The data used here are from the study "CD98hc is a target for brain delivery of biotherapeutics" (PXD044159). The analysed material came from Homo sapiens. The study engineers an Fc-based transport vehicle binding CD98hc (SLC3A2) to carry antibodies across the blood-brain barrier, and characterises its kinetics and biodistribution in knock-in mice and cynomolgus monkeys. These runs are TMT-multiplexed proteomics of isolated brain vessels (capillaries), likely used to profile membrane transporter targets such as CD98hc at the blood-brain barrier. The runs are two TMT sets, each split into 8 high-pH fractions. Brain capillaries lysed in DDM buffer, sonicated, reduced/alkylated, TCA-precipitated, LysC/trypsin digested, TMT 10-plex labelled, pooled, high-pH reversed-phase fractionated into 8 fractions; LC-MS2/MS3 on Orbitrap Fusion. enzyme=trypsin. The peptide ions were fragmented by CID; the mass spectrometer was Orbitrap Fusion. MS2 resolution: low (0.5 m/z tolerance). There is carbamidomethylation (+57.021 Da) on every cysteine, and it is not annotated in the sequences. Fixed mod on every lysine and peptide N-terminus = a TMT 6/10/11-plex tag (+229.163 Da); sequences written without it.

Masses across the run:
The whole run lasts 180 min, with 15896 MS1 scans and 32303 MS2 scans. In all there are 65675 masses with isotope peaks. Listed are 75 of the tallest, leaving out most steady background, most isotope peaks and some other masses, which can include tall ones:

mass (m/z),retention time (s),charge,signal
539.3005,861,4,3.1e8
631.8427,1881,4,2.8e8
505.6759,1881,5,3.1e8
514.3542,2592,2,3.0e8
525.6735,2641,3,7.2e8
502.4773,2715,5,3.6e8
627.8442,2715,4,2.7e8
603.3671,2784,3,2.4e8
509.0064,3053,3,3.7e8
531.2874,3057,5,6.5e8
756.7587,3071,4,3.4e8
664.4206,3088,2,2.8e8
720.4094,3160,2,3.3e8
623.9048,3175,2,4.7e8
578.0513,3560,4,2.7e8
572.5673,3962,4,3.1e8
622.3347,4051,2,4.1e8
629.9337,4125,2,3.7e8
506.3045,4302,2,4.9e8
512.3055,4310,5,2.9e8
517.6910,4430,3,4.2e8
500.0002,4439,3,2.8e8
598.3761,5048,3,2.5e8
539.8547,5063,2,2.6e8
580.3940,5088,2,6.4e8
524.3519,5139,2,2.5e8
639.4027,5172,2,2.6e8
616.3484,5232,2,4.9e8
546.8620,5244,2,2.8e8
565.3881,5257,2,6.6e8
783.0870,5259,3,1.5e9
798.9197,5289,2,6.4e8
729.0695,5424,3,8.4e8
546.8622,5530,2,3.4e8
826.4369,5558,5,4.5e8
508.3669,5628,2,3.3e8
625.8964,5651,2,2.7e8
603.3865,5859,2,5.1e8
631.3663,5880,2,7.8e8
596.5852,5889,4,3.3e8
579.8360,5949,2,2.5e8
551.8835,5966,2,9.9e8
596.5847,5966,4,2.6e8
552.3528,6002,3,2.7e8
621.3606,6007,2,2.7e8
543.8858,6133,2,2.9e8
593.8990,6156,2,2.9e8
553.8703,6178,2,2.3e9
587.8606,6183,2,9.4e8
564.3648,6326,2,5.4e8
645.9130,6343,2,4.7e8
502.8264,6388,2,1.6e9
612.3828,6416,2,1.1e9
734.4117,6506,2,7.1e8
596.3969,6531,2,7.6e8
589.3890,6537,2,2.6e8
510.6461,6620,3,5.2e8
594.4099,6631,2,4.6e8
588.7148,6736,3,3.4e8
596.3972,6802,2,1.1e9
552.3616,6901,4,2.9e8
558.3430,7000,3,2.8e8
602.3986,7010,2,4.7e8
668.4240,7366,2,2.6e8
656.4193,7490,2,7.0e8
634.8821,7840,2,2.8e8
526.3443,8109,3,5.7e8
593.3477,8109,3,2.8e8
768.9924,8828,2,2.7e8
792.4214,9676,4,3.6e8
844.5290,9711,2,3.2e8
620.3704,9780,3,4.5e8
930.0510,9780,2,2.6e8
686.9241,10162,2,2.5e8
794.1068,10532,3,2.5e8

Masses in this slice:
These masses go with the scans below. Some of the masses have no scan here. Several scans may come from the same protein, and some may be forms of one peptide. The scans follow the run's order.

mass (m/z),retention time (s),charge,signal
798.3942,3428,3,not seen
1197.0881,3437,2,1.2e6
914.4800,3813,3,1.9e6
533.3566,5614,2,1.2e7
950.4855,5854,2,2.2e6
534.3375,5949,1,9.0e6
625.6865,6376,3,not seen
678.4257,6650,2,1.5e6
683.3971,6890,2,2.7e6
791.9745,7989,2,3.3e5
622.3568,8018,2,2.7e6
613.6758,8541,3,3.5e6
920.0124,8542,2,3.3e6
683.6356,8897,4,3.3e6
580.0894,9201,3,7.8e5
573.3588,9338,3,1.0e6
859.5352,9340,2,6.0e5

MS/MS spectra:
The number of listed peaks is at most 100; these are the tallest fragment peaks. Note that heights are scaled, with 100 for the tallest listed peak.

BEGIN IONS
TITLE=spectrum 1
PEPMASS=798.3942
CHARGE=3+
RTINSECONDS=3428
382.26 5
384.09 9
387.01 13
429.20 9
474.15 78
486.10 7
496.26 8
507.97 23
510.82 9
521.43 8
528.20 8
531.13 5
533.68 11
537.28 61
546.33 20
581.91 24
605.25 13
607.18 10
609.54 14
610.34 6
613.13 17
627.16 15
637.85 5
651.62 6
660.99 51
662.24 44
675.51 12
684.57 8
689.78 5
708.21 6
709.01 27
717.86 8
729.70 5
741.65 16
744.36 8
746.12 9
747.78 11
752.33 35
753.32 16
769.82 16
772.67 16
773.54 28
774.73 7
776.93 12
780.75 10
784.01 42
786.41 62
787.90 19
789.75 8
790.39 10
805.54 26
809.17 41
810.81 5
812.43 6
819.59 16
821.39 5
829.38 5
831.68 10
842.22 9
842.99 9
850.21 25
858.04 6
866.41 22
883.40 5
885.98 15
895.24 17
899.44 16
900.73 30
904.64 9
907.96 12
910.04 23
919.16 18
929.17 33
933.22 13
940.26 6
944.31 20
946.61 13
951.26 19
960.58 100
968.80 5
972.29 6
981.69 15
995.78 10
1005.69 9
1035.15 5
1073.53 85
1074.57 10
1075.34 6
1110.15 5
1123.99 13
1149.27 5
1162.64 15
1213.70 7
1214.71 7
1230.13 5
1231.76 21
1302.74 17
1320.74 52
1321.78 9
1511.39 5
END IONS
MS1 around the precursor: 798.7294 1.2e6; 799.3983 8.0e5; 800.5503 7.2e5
Peak annotations: [(474.15, "y4"), (605.25, "y5"), (662.24, "y6"), (790.39, "y7"), (1073.53, "y10"), (537.28, "y10^2"), (1231.76, "y12"), (772.67, "y16^2"), (429.20, "b3"), (1162.64, "b12"), (581.91, "b12^2"), (1320.74, "b14"), (660.99, "b14^2"), (746.12, "b16^2"), (866.41, "b18^2"), (895.24, "b19^2"), (1110.15, "b23^2"), (885.98, "b19-18^2"), (960.58, "y9 or b20^2"), (1302.74, "y13 or b14-18"), (1074.57, "y10 13C"), (1321.78, "b14 13C")]
Candidate: GAAGPP[Oxidation]GPP[Oxidation]GAAGTP[Oxidation]GLQGMP[Oxidation]GER 65%; another sequence or form 35%
Source protein: Collagen alpha-1(III) chain (COL3A1, P02461), if the peptide is right

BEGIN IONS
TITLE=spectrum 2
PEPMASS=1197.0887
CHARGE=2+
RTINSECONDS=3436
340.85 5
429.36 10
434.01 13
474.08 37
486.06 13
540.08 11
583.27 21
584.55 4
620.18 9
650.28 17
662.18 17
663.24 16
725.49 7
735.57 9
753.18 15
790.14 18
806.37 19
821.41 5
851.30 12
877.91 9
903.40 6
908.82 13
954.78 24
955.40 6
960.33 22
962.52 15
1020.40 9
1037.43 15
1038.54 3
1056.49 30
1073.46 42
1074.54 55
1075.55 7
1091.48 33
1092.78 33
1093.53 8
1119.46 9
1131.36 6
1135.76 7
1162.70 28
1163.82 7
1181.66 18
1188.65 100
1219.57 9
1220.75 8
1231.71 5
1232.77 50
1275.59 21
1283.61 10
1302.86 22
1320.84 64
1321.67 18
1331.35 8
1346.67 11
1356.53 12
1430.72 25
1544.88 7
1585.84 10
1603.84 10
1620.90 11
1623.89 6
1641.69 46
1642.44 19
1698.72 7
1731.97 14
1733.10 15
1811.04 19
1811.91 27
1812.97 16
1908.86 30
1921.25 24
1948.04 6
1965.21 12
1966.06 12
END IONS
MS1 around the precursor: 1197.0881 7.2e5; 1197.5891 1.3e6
Peak annotations: [(474.08, "y4"), (662.18, "y6"), (790.14, "y7"), (903.40, "y8"), (960.33, "y9"), (1073.46, "y10"), (1231.71, "y12"), (1430.72, "y15"), (1811.04, "y19"), (954.78, "y20^2"), (429.36, "b3"), (486.06, "b4"), (583.27, "b5"), (753.18, "b7"), (1020.40, "b10"), (1091.48, "b11"), (1162.70, "b12"), (1219.57, "b13"), (1320.84, "b14"), (1603.84, "b17"), (1731.97, "b18"), (1056.49, "y10-17"), (1356.53, "y14-17"), (1623.89, "y17-17"), (1948.04, "y21-17"), (735.57, "b7-18"), (1585.84, "b17-18"), (725.49, "a7"), (1302.86, "y13 or b14-18"), (1163.82, "b12 13C"), (1220.75, "b13 13C"), (1321.67, "b14 13C"), (1733.10, "b18 13C")]
Candidate: GAAGPP[Oxidation]GPP[Oxidation]GAAGTP[Oxidation]GLQGMP[Oxidation]GER 65%; another sequence or form 35%
Source protein: Collagen alpha-1(III) chain (COL3A1, P02461), if the peptide is right

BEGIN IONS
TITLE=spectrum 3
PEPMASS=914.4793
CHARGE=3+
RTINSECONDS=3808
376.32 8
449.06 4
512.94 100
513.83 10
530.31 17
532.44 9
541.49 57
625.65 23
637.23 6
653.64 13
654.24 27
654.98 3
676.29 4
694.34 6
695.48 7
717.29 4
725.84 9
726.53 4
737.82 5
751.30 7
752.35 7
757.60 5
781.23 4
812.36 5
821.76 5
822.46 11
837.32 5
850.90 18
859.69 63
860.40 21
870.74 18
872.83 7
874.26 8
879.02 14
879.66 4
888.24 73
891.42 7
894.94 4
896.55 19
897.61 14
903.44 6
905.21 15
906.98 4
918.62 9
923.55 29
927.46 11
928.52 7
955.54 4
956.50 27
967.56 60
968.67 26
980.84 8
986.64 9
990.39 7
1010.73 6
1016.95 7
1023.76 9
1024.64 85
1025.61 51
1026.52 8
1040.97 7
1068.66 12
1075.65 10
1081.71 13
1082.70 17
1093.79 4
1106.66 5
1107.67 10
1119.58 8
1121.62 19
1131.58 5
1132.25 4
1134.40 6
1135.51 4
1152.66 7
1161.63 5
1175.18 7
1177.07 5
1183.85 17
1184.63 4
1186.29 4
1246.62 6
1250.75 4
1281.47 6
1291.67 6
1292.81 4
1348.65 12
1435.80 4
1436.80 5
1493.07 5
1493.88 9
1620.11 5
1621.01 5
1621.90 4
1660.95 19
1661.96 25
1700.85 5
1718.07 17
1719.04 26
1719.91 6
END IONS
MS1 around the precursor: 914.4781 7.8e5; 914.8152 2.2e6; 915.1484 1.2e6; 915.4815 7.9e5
Peak annotations: [(376.32, "y1"), (532.44, "y3"), (757.60, "y5"), (1081.71, "y9"), (541.49, "y9^2"), (1152.66, "y10"), (625.65, "y11^2"), (725.84, "y14^2"), (1621.01, "y16"), (1718.07, "y17"), (888.24, "y18^2"), (923.55, "y19^2"), (1106.66, "y23^2"), (530.31, "b4"), (896.55, "b8"), (967.56, "b9"), (1121.62, "b11"), (1291.67, "b13"), (1348.65, "b14"), (1435.80, "b15"), (1660.95, "b18"), (1183.85, "b26^2"), (879.02, "y18-18^2"), (955.54, "b21-18^2"), (512.94, "y8^2 or b10^2"), (859.69, "y17^2 or b19^2"), (1024.64, "y8 or b10"), (897.61, "b8 13C"), (968.67, "b9 13C"), (1292.81, "b13 13C"), (1621.90, "y16 13C")]
Candidate: GEGGPP[Oxidation]GVAGPP[Oxidation]GGSGPAGPP[Oxidation]GPQGVK 60%; GEGGPP[Oxidation]GVAGPP[Oxidation]GGSGPAGPPGP[Oxidation]QGVK 5%; another sequence or form 35%
Too few site-determining ions to place the modification firmly.
Source protein: Collagen alpha-1(III) chain (COL3A1, P02461), if the peptide is right

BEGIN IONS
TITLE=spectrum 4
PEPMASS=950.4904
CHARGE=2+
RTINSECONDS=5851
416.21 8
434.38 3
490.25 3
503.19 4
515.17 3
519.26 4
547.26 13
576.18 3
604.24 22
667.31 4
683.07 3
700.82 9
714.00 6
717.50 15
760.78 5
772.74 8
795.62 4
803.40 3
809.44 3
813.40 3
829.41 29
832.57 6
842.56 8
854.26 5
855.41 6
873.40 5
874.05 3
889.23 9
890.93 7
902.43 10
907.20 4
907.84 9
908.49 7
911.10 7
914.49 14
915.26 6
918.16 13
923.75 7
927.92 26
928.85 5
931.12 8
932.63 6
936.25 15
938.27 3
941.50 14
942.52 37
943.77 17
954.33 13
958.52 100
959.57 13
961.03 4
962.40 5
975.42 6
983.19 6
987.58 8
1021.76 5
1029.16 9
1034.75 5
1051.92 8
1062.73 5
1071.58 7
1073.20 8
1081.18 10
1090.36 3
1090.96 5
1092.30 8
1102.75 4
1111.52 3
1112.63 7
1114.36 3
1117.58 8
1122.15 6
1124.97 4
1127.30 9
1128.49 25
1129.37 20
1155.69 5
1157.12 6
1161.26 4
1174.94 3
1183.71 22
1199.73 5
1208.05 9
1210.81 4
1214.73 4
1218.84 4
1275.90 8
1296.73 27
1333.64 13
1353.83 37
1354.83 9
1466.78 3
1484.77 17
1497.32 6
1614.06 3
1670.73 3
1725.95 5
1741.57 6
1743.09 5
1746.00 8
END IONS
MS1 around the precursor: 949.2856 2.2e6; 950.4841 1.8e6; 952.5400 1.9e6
Peak annotations: [(434.38, "y4"), (717.50, "y7"), (958.52, "y10"), (1071.58, "y11"), (1128.49, "y12"), (1199.73, "y13"), (1353.83, "y15"), (1484.77, "y16"), (829.41, "b7"), (942.52, "b8"), (1112.63, "b10"), (1183.71, "b11"), (1725.95, "b17"), (1111.52, "y12-17"), (519.26, "a3"), (914.49, "a8"), (547.26, "b3 or y5"), (604.24, "b4 or y6"), (1296.73, "y14 or b12"), (959.57, "y10 13C"), (1129.37, "y12 13C"), (1354.83, "y15 13C")]
Candidate: GEMGPAGIP[Oxidation]GAP[Oxidation]GLMGAR 25%; GEMGPAGIP[Oxidation]GAPGLM[Oxidation]GAR 15%; another sequence or form 60%
Too few site-determining ions to place the modification firmly.
Source protein: Collagen alpha-1(III) chain (COL3A1, P02461), if the peptide is right

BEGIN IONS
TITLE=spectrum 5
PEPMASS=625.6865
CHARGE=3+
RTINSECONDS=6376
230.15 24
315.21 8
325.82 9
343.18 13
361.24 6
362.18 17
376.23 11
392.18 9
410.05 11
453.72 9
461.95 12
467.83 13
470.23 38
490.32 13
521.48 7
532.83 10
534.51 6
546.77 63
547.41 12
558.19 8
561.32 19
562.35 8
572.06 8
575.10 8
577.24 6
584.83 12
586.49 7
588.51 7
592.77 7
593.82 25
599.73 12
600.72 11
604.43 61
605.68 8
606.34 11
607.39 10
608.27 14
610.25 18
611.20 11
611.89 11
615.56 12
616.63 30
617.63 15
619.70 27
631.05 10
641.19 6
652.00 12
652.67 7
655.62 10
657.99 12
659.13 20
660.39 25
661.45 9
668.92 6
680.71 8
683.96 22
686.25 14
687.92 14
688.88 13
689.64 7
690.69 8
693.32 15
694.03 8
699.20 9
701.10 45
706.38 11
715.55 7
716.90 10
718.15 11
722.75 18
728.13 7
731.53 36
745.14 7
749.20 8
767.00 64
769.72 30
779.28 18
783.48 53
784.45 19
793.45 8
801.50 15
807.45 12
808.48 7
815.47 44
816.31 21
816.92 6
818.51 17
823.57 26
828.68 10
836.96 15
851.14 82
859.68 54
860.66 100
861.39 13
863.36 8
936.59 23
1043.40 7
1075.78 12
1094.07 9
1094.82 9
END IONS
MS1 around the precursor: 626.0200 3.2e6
Peak annotations: [(558.19, "y6"), (686.25, "y7"), (783.48, "y8"), (392.18, "y8^2"), (470.23, "y9^2"), (608.27, "y11^2"), (657.99, "y12^2"), (693.32, "y13^2"), (767.00, "y14^2"), (343.18, "b1"), (490.32, "b2"), (561.32, "b3"), (660.39, "b4"), (807.45, "b5"), (936.59, "b6"), (546.77, "b7^2"), (687.92, "b10^2"), (731.53, "b11^2"), (815.47, "b13^2"), (851.14, "b14^2"), (586.49, "b8-18^2"), (315.21, "a1"), (562.35, "b3 13C"), (661.45, "b4 13C"), (784.45, "y8 13C"), (808.48, "b5 13C")]
Candidate: LFAVFERPQGSPAAR 99%
Source protein: Plexin-D1 (PLXND1, Q9Y4D7)

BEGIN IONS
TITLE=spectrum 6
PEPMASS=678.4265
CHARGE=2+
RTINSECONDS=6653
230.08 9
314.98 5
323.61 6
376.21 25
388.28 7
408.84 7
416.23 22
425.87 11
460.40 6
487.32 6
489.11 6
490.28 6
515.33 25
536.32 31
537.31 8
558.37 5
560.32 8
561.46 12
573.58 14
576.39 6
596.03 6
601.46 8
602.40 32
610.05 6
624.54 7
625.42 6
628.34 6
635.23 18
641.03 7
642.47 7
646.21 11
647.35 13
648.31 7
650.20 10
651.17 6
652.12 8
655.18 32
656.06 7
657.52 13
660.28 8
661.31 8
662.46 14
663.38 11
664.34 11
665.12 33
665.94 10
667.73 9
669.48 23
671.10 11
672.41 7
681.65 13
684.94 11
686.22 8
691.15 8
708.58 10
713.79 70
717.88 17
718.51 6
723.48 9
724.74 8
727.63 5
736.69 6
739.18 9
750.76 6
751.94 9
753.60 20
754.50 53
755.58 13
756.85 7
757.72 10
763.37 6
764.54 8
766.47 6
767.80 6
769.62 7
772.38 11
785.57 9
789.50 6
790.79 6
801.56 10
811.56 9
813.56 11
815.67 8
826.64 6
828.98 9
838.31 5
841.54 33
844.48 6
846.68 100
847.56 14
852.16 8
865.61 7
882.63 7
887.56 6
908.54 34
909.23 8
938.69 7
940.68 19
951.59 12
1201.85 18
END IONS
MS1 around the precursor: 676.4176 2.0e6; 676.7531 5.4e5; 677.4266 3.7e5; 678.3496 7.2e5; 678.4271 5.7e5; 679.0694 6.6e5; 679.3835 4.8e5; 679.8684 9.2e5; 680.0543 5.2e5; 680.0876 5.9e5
Peak annotations: [(376.21, "y1"), (560.32, "y3"), (657.52, "y4"), (754.50, "y5"), (841.54, "y6"), (940.68, "y7"), (416.23, "b1"), (515.33, "b2"), (602.40, "b3"), (388.28, "a1"), (487.32, "a2"), (669.48, "precursor-18^2"), (755.58, "y5 13C")]
Candidate: WVSPPALK 99%
Source protein: Cytokine receptor-like factor 1 (CRLF1, O75462)

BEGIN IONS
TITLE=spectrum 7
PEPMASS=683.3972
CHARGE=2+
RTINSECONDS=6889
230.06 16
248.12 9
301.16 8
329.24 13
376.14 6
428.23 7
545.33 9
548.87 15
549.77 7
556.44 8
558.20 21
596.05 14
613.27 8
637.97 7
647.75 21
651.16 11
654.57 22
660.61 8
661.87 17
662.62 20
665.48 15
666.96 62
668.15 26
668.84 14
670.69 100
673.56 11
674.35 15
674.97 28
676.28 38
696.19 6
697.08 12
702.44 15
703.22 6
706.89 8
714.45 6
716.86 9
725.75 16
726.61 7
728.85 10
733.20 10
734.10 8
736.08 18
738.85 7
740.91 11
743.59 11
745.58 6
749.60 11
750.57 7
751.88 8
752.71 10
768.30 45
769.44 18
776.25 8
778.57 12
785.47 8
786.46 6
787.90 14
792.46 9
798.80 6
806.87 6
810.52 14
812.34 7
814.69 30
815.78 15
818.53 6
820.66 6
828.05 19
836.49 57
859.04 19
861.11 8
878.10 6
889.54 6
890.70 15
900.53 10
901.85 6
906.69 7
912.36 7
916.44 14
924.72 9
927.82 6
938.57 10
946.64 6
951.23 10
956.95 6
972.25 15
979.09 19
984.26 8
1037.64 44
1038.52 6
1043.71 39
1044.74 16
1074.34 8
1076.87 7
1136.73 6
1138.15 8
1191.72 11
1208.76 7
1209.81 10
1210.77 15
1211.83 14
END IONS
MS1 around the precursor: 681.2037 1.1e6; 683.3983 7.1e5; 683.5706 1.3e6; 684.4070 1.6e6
Peak annotations: [(810.52, "y6"), (938.57, "y7"), (1037.64, "y8"), (329.24, "b1"), (428.23, "b2"), (556.44, "b3"), (670.69, "b4"), (916.44, "b6"), (1191.72, "b8"), (674.35, "precursor-18^2"), (1038.52, "y8 13C")]
Candidate: VVQNVFQFR 99%
Source protein: Dimethyladenosine transferase 1, mitochondrial (TFB1M, Q8WVM0)

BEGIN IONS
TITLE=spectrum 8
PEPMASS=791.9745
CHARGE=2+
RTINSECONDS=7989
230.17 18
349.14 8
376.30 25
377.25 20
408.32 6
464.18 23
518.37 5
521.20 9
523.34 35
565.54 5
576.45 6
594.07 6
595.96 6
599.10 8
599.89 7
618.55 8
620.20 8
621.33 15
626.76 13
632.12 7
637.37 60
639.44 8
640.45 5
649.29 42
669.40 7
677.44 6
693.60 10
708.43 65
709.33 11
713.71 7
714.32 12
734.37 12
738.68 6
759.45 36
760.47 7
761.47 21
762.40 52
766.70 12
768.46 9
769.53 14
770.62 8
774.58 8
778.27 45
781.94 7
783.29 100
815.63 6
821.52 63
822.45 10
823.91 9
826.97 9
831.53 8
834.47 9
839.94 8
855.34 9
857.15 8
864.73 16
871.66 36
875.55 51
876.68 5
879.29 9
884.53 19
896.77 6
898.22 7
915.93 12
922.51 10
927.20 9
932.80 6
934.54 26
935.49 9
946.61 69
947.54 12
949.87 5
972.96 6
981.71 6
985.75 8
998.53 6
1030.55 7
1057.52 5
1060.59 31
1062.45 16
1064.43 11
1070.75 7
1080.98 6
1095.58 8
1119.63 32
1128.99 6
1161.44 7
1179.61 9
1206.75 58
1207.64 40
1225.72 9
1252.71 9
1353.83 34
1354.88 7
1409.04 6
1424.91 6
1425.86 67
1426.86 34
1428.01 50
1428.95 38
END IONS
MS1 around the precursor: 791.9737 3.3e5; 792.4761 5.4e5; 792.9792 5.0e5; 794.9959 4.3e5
Peak annotations: [(376.30, "y1"), (523.34, "y2"), (637.37, "y3"), (708.43, "y4"), (821.52, "y5"), (934.54, "y6"), (1119.63, "y8"), (1206.75, "y9"), (377.25, "b1"), (464.18, "b2"), (521.20, "b3"), (649.29, "b4"), (762.40, "b5"), (875.55, "b6"), (946.61, "b7"), (1060.59, "b8"), (349.14, "a1"), (621.33, "a4"), (1179.61, "a9"), (783.29, "precursor-18^2"), (709.33, "y4 13C"), (822.45, "y5 13C"), (876.68, "b6 13C"), (935.49, "y6 13C"), (947.54, "b7 13C")]
Candidate: FSGQILANFK 99%
Source protein: Trifunctional enzyme subunit beta, mitochondrial (HADHB, P55084)

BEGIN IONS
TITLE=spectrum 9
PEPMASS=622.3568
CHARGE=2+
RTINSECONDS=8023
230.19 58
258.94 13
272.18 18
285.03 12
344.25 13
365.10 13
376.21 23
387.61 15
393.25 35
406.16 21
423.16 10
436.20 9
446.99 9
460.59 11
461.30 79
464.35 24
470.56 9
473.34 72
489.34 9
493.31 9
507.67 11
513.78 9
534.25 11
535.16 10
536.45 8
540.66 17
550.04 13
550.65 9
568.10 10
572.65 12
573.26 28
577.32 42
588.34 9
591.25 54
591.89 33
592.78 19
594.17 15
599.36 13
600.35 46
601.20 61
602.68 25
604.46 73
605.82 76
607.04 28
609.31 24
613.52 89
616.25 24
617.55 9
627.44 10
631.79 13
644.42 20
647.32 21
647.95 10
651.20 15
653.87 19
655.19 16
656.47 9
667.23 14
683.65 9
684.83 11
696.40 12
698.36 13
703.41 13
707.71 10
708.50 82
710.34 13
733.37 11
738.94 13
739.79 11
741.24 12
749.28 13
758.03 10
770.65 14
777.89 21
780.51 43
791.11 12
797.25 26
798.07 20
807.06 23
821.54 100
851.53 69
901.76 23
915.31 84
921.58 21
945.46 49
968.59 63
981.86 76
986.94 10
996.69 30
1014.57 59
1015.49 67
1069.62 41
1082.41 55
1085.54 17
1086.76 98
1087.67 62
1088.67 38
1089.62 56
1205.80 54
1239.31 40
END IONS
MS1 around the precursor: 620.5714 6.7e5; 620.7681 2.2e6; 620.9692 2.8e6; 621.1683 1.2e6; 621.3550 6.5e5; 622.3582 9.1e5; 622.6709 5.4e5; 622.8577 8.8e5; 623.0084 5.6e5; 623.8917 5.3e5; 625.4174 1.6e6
Peak annotations: [(423.16, "y3"), (536.45, "y4"), (780.51, "y6"), (851.53, "y7"), (393.25, "b1"), (464.35, "b2"), (577.32, "b3"), (708.50, "b4"), (821.54, "b5"), (968.59, "b6"), (1069.62, "b7"), (613.52, "precursor-18^2")]
Candidate: YAIMLFTR 99%
Source protein: GTPase IMAP family member 8 (GIMAP8, Q8ND71)

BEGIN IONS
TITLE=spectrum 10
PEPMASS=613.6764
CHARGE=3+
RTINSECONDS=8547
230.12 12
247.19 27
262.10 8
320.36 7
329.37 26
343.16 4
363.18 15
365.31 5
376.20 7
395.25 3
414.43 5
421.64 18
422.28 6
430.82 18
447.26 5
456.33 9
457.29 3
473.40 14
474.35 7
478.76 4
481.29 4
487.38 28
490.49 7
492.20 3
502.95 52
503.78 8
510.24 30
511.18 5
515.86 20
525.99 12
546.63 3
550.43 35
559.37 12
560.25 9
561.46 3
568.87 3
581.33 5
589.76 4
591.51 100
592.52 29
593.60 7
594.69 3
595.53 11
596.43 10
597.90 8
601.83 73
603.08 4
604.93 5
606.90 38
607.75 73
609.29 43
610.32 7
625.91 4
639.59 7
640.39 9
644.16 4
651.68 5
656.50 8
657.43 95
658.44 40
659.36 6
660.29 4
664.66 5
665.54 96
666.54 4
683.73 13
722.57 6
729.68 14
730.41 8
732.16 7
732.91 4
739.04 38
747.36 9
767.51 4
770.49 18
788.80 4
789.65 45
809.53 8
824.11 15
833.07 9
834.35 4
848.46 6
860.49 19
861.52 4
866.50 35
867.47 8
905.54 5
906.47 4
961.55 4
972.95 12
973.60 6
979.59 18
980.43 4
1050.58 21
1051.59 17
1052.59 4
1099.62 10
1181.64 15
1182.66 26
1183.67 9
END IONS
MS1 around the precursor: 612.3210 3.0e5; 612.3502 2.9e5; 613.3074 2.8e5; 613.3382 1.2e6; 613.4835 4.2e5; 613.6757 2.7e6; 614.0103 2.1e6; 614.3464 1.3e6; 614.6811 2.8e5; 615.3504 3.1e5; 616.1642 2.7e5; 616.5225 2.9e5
Peak annotations: [(262.10, "y2"), (363.18, "y3"), (510.24, "y4"), (609.29, "y5"), (722.57, "y6"), (809.53, "y7"), (866.50, "y8"), (979.59, "y9"), (490.49, "y9^2"), (747.36, "b6"), (860.49, "b7"), (973.60, "b8"), (487.38, "b8^2"), (515.86, "b9^2"), (559.37, "b10^2"), (665.54, "b12^2"), (739.04, "b13^2"), (789.65, "b14^2"), (833.07, "b15^2"), (1099.62, "b10-18"), (550.43, "b10-18^2"), (606.90, "b11-18^2"), (656.50, "b12-18^2"), (824.11, "b15-18^2"), (607.75, "precursor-18^3"), (511.18, "y4 13C"), (610.32, "y5 13C"), (861.52, "b7 13C"), (867.47, "y8 13C"), (980.43, "y9 13C")]
Candidate: SATGNSILGSLVFTSR 99%
Source protein: GTPase IMAP family member 8 (GIMAP8, Q8ND71)

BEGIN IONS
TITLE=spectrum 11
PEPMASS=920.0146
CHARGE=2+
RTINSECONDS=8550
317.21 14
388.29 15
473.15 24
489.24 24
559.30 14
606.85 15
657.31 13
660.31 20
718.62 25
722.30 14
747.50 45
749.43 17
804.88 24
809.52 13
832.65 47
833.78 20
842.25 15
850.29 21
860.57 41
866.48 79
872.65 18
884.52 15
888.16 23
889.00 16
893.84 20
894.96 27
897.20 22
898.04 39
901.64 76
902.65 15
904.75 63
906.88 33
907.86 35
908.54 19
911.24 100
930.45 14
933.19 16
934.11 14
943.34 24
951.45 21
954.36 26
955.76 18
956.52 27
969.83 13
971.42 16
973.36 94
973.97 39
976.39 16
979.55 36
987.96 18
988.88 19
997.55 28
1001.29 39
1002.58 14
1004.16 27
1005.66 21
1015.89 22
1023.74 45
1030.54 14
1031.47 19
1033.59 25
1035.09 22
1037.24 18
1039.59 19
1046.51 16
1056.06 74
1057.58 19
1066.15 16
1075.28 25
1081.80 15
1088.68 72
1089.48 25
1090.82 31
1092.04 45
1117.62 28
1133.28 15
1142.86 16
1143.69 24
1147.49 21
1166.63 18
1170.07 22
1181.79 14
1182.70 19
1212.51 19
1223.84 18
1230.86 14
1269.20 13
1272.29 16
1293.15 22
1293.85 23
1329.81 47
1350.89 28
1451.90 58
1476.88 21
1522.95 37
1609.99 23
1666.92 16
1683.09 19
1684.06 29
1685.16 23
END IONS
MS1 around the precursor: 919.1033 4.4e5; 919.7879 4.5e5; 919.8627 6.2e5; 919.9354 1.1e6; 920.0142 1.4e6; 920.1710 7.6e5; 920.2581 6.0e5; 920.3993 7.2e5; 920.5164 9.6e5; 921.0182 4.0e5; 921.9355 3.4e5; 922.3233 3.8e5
Same neutral mass as scan 10, at another charge and at about the same time. The peaks in common include that scan's b6, b7, y7, y8 and y9.
Peak annotations: [(809.52, "y7"), (866.48, "y8"), (979.55, "y9"), (1293.85, "y12"), (1350.89, "y13"), (1451.90, "y14"), (1522.95, "y15"), (317.21, "b1"), (388.29, "b2"), (489.24, "b3"), (660.31, "b5"), (747.50, "b6"), (860.57, "b7"), (1030.54, "b9"), (1117.62, "b10"), (1230.86, "b11"), (1329.81, "b12"), (1476.88, "b13"), (956.52, "b8-17"), (832.65, "a7"), (911.24, "precursor-18^2")]
Candidate: SATGNSILGSLVFTSR 99%
Source protein: GTPase IMAP family member 8 (GIMAP8, Q8ND71)

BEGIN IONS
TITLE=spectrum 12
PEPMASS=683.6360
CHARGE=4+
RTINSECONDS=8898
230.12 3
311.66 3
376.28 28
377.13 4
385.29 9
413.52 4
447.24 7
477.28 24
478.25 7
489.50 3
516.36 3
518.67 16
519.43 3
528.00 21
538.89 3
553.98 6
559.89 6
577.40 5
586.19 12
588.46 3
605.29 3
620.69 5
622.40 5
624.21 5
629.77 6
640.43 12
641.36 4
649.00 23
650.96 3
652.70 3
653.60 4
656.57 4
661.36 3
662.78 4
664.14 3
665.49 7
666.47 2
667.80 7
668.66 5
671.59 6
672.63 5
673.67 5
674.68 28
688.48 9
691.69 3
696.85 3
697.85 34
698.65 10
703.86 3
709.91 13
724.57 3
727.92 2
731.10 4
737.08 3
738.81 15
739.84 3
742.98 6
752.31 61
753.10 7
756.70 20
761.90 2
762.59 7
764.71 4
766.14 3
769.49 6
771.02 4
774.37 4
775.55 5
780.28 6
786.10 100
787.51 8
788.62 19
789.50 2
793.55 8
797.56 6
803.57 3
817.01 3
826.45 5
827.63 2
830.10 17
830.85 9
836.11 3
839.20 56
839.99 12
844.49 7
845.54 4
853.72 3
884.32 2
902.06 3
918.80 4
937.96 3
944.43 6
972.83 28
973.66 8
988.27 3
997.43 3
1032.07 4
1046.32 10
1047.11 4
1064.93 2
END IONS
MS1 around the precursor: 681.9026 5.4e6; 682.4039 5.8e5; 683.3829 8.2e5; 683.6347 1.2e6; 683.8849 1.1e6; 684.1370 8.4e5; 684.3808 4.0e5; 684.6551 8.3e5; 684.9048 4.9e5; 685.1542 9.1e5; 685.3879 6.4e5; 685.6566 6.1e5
Peak annotations: [(376.28, "y1"), (477.28, "y2"), (787.51, "y4"), (844.49, "y5"), (528.00, "y7^2"), (738.81, "b11^2"), (788.62, "b12^2"), (839.20, "b13^2"), (972.83, "b16^2"), (649.00, "b16^3"), (752.31, "b18^3"), (786.10, "b19^3"), (830.10, "b13-18^2"), (640.43, "y3 or b3"), (697.85, "b17^3 or y17^3"), (1046.32, "y17^2 or b17^2"), (377.13, "y1 13C"), (478.25, "y2 13C"), (845.54, "y5 13C")]
Candidate: HICTGPHAFLLVTPLGFYTK as its M+1 isotope 99%
Source protein: GTPase IMAP family member 8 (GIMAP8, Q8ND71)

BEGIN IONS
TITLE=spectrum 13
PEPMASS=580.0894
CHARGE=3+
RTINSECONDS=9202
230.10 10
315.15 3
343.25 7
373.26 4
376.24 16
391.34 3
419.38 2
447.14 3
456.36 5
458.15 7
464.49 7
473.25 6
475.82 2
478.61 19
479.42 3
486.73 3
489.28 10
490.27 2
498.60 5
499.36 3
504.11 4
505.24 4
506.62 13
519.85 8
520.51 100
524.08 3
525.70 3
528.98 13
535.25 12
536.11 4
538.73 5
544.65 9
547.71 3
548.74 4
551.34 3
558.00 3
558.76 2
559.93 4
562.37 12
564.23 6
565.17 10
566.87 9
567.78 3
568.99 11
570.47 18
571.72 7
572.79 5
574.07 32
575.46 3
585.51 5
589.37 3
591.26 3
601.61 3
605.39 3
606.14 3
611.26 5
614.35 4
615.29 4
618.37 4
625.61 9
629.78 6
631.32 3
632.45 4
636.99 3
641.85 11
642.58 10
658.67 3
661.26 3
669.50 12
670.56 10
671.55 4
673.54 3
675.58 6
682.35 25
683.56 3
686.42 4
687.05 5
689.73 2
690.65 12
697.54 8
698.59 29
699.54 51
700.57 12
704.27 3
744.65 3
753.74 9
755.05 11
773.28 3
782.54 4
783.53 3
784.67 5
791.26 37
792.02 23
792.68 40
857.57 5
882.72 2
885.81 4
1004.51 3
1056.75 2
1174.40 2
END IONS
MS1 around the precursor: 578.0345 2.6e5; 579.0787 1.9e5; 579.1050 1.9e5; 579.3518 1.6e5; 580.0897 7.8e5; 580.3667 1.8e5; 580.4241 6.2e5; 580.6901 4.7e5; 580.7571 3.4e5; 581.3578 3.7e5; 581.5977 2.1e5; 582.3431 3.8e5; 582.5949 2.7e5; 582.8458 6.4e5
Peak annotations: [(376.24, "y1"), (489.28, "y2"), (699.54, "y4"), (1056.75, "y5"), (528.98, "y5^2"), (641.85, "y7^2"), (698.59, "y8^2"), (343.25, "b1"), (456.36, "b2"), (520.51, "b5^2"), (568.99, "b6^2"), (625.61, "b7^2"), (551.34, "b3-18"), (315.15, "a1"), (574.07, "precursor-18^3"), (490.27, "y2 13C"), (700.57, "y4 13C")]
Candidate: IILLKPIIK 99%
Source protein: Cytoskeleton-associated protein 5 (CKAP5, Q14008)

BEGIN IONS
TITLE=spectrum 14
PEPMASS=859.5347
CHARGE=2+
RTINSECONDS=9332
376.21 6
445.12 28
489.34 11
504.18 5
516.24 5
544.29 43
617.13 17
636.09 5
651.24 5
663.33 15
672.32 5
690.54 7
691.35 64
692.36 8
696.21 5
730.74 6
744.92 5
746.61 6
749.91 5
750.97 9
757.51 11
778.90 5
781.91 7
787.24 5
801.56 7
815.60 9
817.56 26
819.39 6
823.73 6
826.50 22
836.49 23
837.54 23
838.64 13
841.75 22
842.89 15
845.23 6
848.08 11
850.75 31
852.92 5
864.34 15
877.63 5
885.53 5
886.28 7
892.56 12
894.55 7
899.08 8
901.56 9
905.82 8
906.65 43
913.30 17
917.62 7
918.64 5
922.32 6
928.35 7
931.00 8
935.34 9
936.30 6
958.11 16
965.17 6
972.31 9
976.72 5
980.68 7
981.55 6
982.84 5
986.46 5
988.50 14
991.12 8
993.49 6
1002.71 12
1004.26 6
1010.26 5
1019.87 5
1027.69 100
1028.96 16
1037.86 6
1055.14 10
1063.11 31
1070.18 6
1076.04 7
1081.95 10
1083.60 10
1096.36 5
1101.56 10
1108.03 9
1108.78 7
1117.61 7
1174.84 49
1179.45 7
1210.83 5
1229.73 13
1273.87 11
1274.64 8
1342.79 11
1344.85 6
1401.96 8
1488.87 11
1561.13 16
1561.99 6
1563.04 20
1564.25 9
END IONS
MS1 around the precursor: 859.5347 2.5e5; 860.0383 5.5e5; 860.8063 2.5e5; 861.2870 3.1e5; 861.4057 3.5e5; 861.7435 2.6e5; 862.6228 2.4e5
Peak annotations: [(376.21, "y1"), (489.34, "y2"), (817.56, "y5"), (1027.69, "y7"), (1174.84, "y8"), (1273.87, "y9"), (1401.96, "y10"), (445.12, "b2"), (544.29, "b3"), (691.35, "b4"), (901.56, "b6"), (988.50, "b7"), (1101.56, "b8"), (1229.73, "b9"), (1342.79, "b10"), (1083.60, "b8-18"), (516.24, "a3"), (663.33, "a4"), (850.75, "precursor-18^2"), (692.36, "b4 13C")]
Candidate: SQVFPLSLQLK 99%
Source protein: Plexin-D1 (PLXND1, Q9Y4D7)

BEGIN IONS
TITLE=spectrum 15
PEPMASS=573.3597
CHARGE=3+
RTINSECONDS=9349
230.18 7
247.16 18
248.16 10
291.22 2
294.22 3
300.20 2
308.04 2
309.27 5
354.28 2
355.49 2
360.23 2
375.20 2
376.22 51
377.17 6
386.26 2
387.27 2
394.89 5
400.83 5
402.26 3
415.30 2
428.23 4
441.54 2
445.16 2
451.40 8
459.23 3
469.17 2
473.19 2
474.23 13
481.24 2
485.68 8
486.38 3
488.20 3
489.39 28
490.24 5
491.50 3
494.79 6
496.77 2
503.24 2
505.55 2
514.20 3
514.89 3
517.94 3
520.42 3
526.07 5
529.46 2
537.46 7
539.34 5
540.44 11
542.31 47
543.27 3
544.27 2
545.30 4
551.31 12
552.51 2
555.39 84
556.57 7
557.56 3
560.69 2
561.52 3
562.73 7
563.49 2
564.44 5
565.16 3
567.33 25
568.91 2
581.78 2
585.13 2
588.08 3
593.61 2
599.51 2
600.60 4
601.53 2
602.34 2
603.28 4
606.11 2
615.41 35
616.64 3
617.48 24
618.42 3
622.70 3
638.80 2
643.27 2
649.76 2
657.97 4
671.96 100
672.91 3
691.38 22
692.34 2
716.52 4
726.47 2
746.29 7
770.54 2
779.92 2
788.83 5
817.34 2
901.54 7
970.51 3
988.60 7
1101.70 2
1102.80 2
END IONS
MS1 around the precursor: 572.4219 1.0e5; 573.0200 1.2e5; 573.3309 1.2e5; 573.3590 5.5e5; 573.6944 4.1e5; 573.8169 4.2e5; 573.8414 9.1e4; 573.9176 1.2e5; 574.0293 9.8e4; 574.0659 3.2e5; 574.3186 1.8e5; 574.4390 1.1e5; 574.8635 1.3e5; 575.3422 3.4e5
Same neutral mass as scan 14, in a different charge state and at about the same time. Shared peaks include that scan's b4, b6, b7, b8, y1 and y2.
Peak annotations: [(376.22, "y1"), (489.39, "y2"), (617.48, "y3"), (691.38, "b4"), (901.54, "b6"), (988.60, "b7"), (1101.70, "b8"), (551.31, "b8^2"), (615.41, "b9^2"), (671.96, "b10^2"), (428.23, "b2-17"), (485.68, "b7-18^2"), (542.31, "b8-18^2"), (567.33, "precursor-18^3"), (377.17, "y1 13C"), (490.24, "y2 13C"), (618.42, "y3 13C"), (692.34, "b4 13C"), (1102.80, "b8 13C")]
Candidate: SQVFPLSLQLK 99%
Source protein: Plexin-D1 (PLXND1, Q9Y4D7)

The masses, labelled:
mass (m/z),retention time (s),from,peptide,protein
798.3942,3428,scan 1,GAAGPP[Oxidation]GPP[Oxidation]GAAGTP[Oxidation]GLQGMP[Oxidation]GER (uncertain),"COL3A1, if the peptide is right"
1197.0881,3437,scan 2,GAAGPP[Oxidation]GPP[Oxidation]GAAGTP[Oxidation]GLQGMP[Oxidation]GER (uncertain),"COL3A1, if the peptide is right"
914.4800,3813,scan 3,GEGGPP[Oxidation]GVAGPP[Oxidation]GGSGPAGPP[Oxidation]GPQGVK (uncertain),"COL3A1, if the peptide is right"
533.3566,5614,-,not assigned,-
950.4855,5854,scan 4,GEMGPAGIP[Oxidation]GAP[Oxidation]GLMGAR (only a guess),"COL3A1, if the peptide is right"
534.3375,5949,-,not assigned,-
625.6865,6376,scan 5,LFAVFERPQGSPAAR,PLXND1
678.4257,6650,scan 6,WVSPPALK,CRLF1
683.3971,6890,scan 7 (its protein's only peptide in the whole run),VVQNVFQFR,TFB1M (rests on one peptide)
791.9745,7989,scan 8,FSGQILANFK,HADHB
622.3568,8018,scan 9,YAIMLFTR,GIMAP8
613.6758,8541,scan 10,SATGNSILGSLVFTSR,GIMAP8
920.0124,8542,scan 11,SATGNSILGSLVFTSR,GIMAP8
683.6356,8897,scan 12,HICTGPHAFLLVTPLGFYTK as its M+1 isotope,GIMAP8
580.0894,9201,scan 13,IILLKPIIK,CKAP5
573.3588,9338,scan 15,SQVFPLSLQLK,PLXND1
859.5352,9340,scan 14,SQVFPLSLQLK,PLXND1

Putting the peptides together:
- Scans 5, 14 and 15: 2 peptides of Plexin-D1 (PLXND1, Q9Y4D7). These scans cover residues 368-382 and 819-829 of its 1925 residues.
- Scans 9, 10, 11 and 12: 3 peptides of GTPase IMAP family member 8 (GIMAP8, Q8ND71). These scans cover residues 319-338, 452-467 and 559-566 of its 665 residues.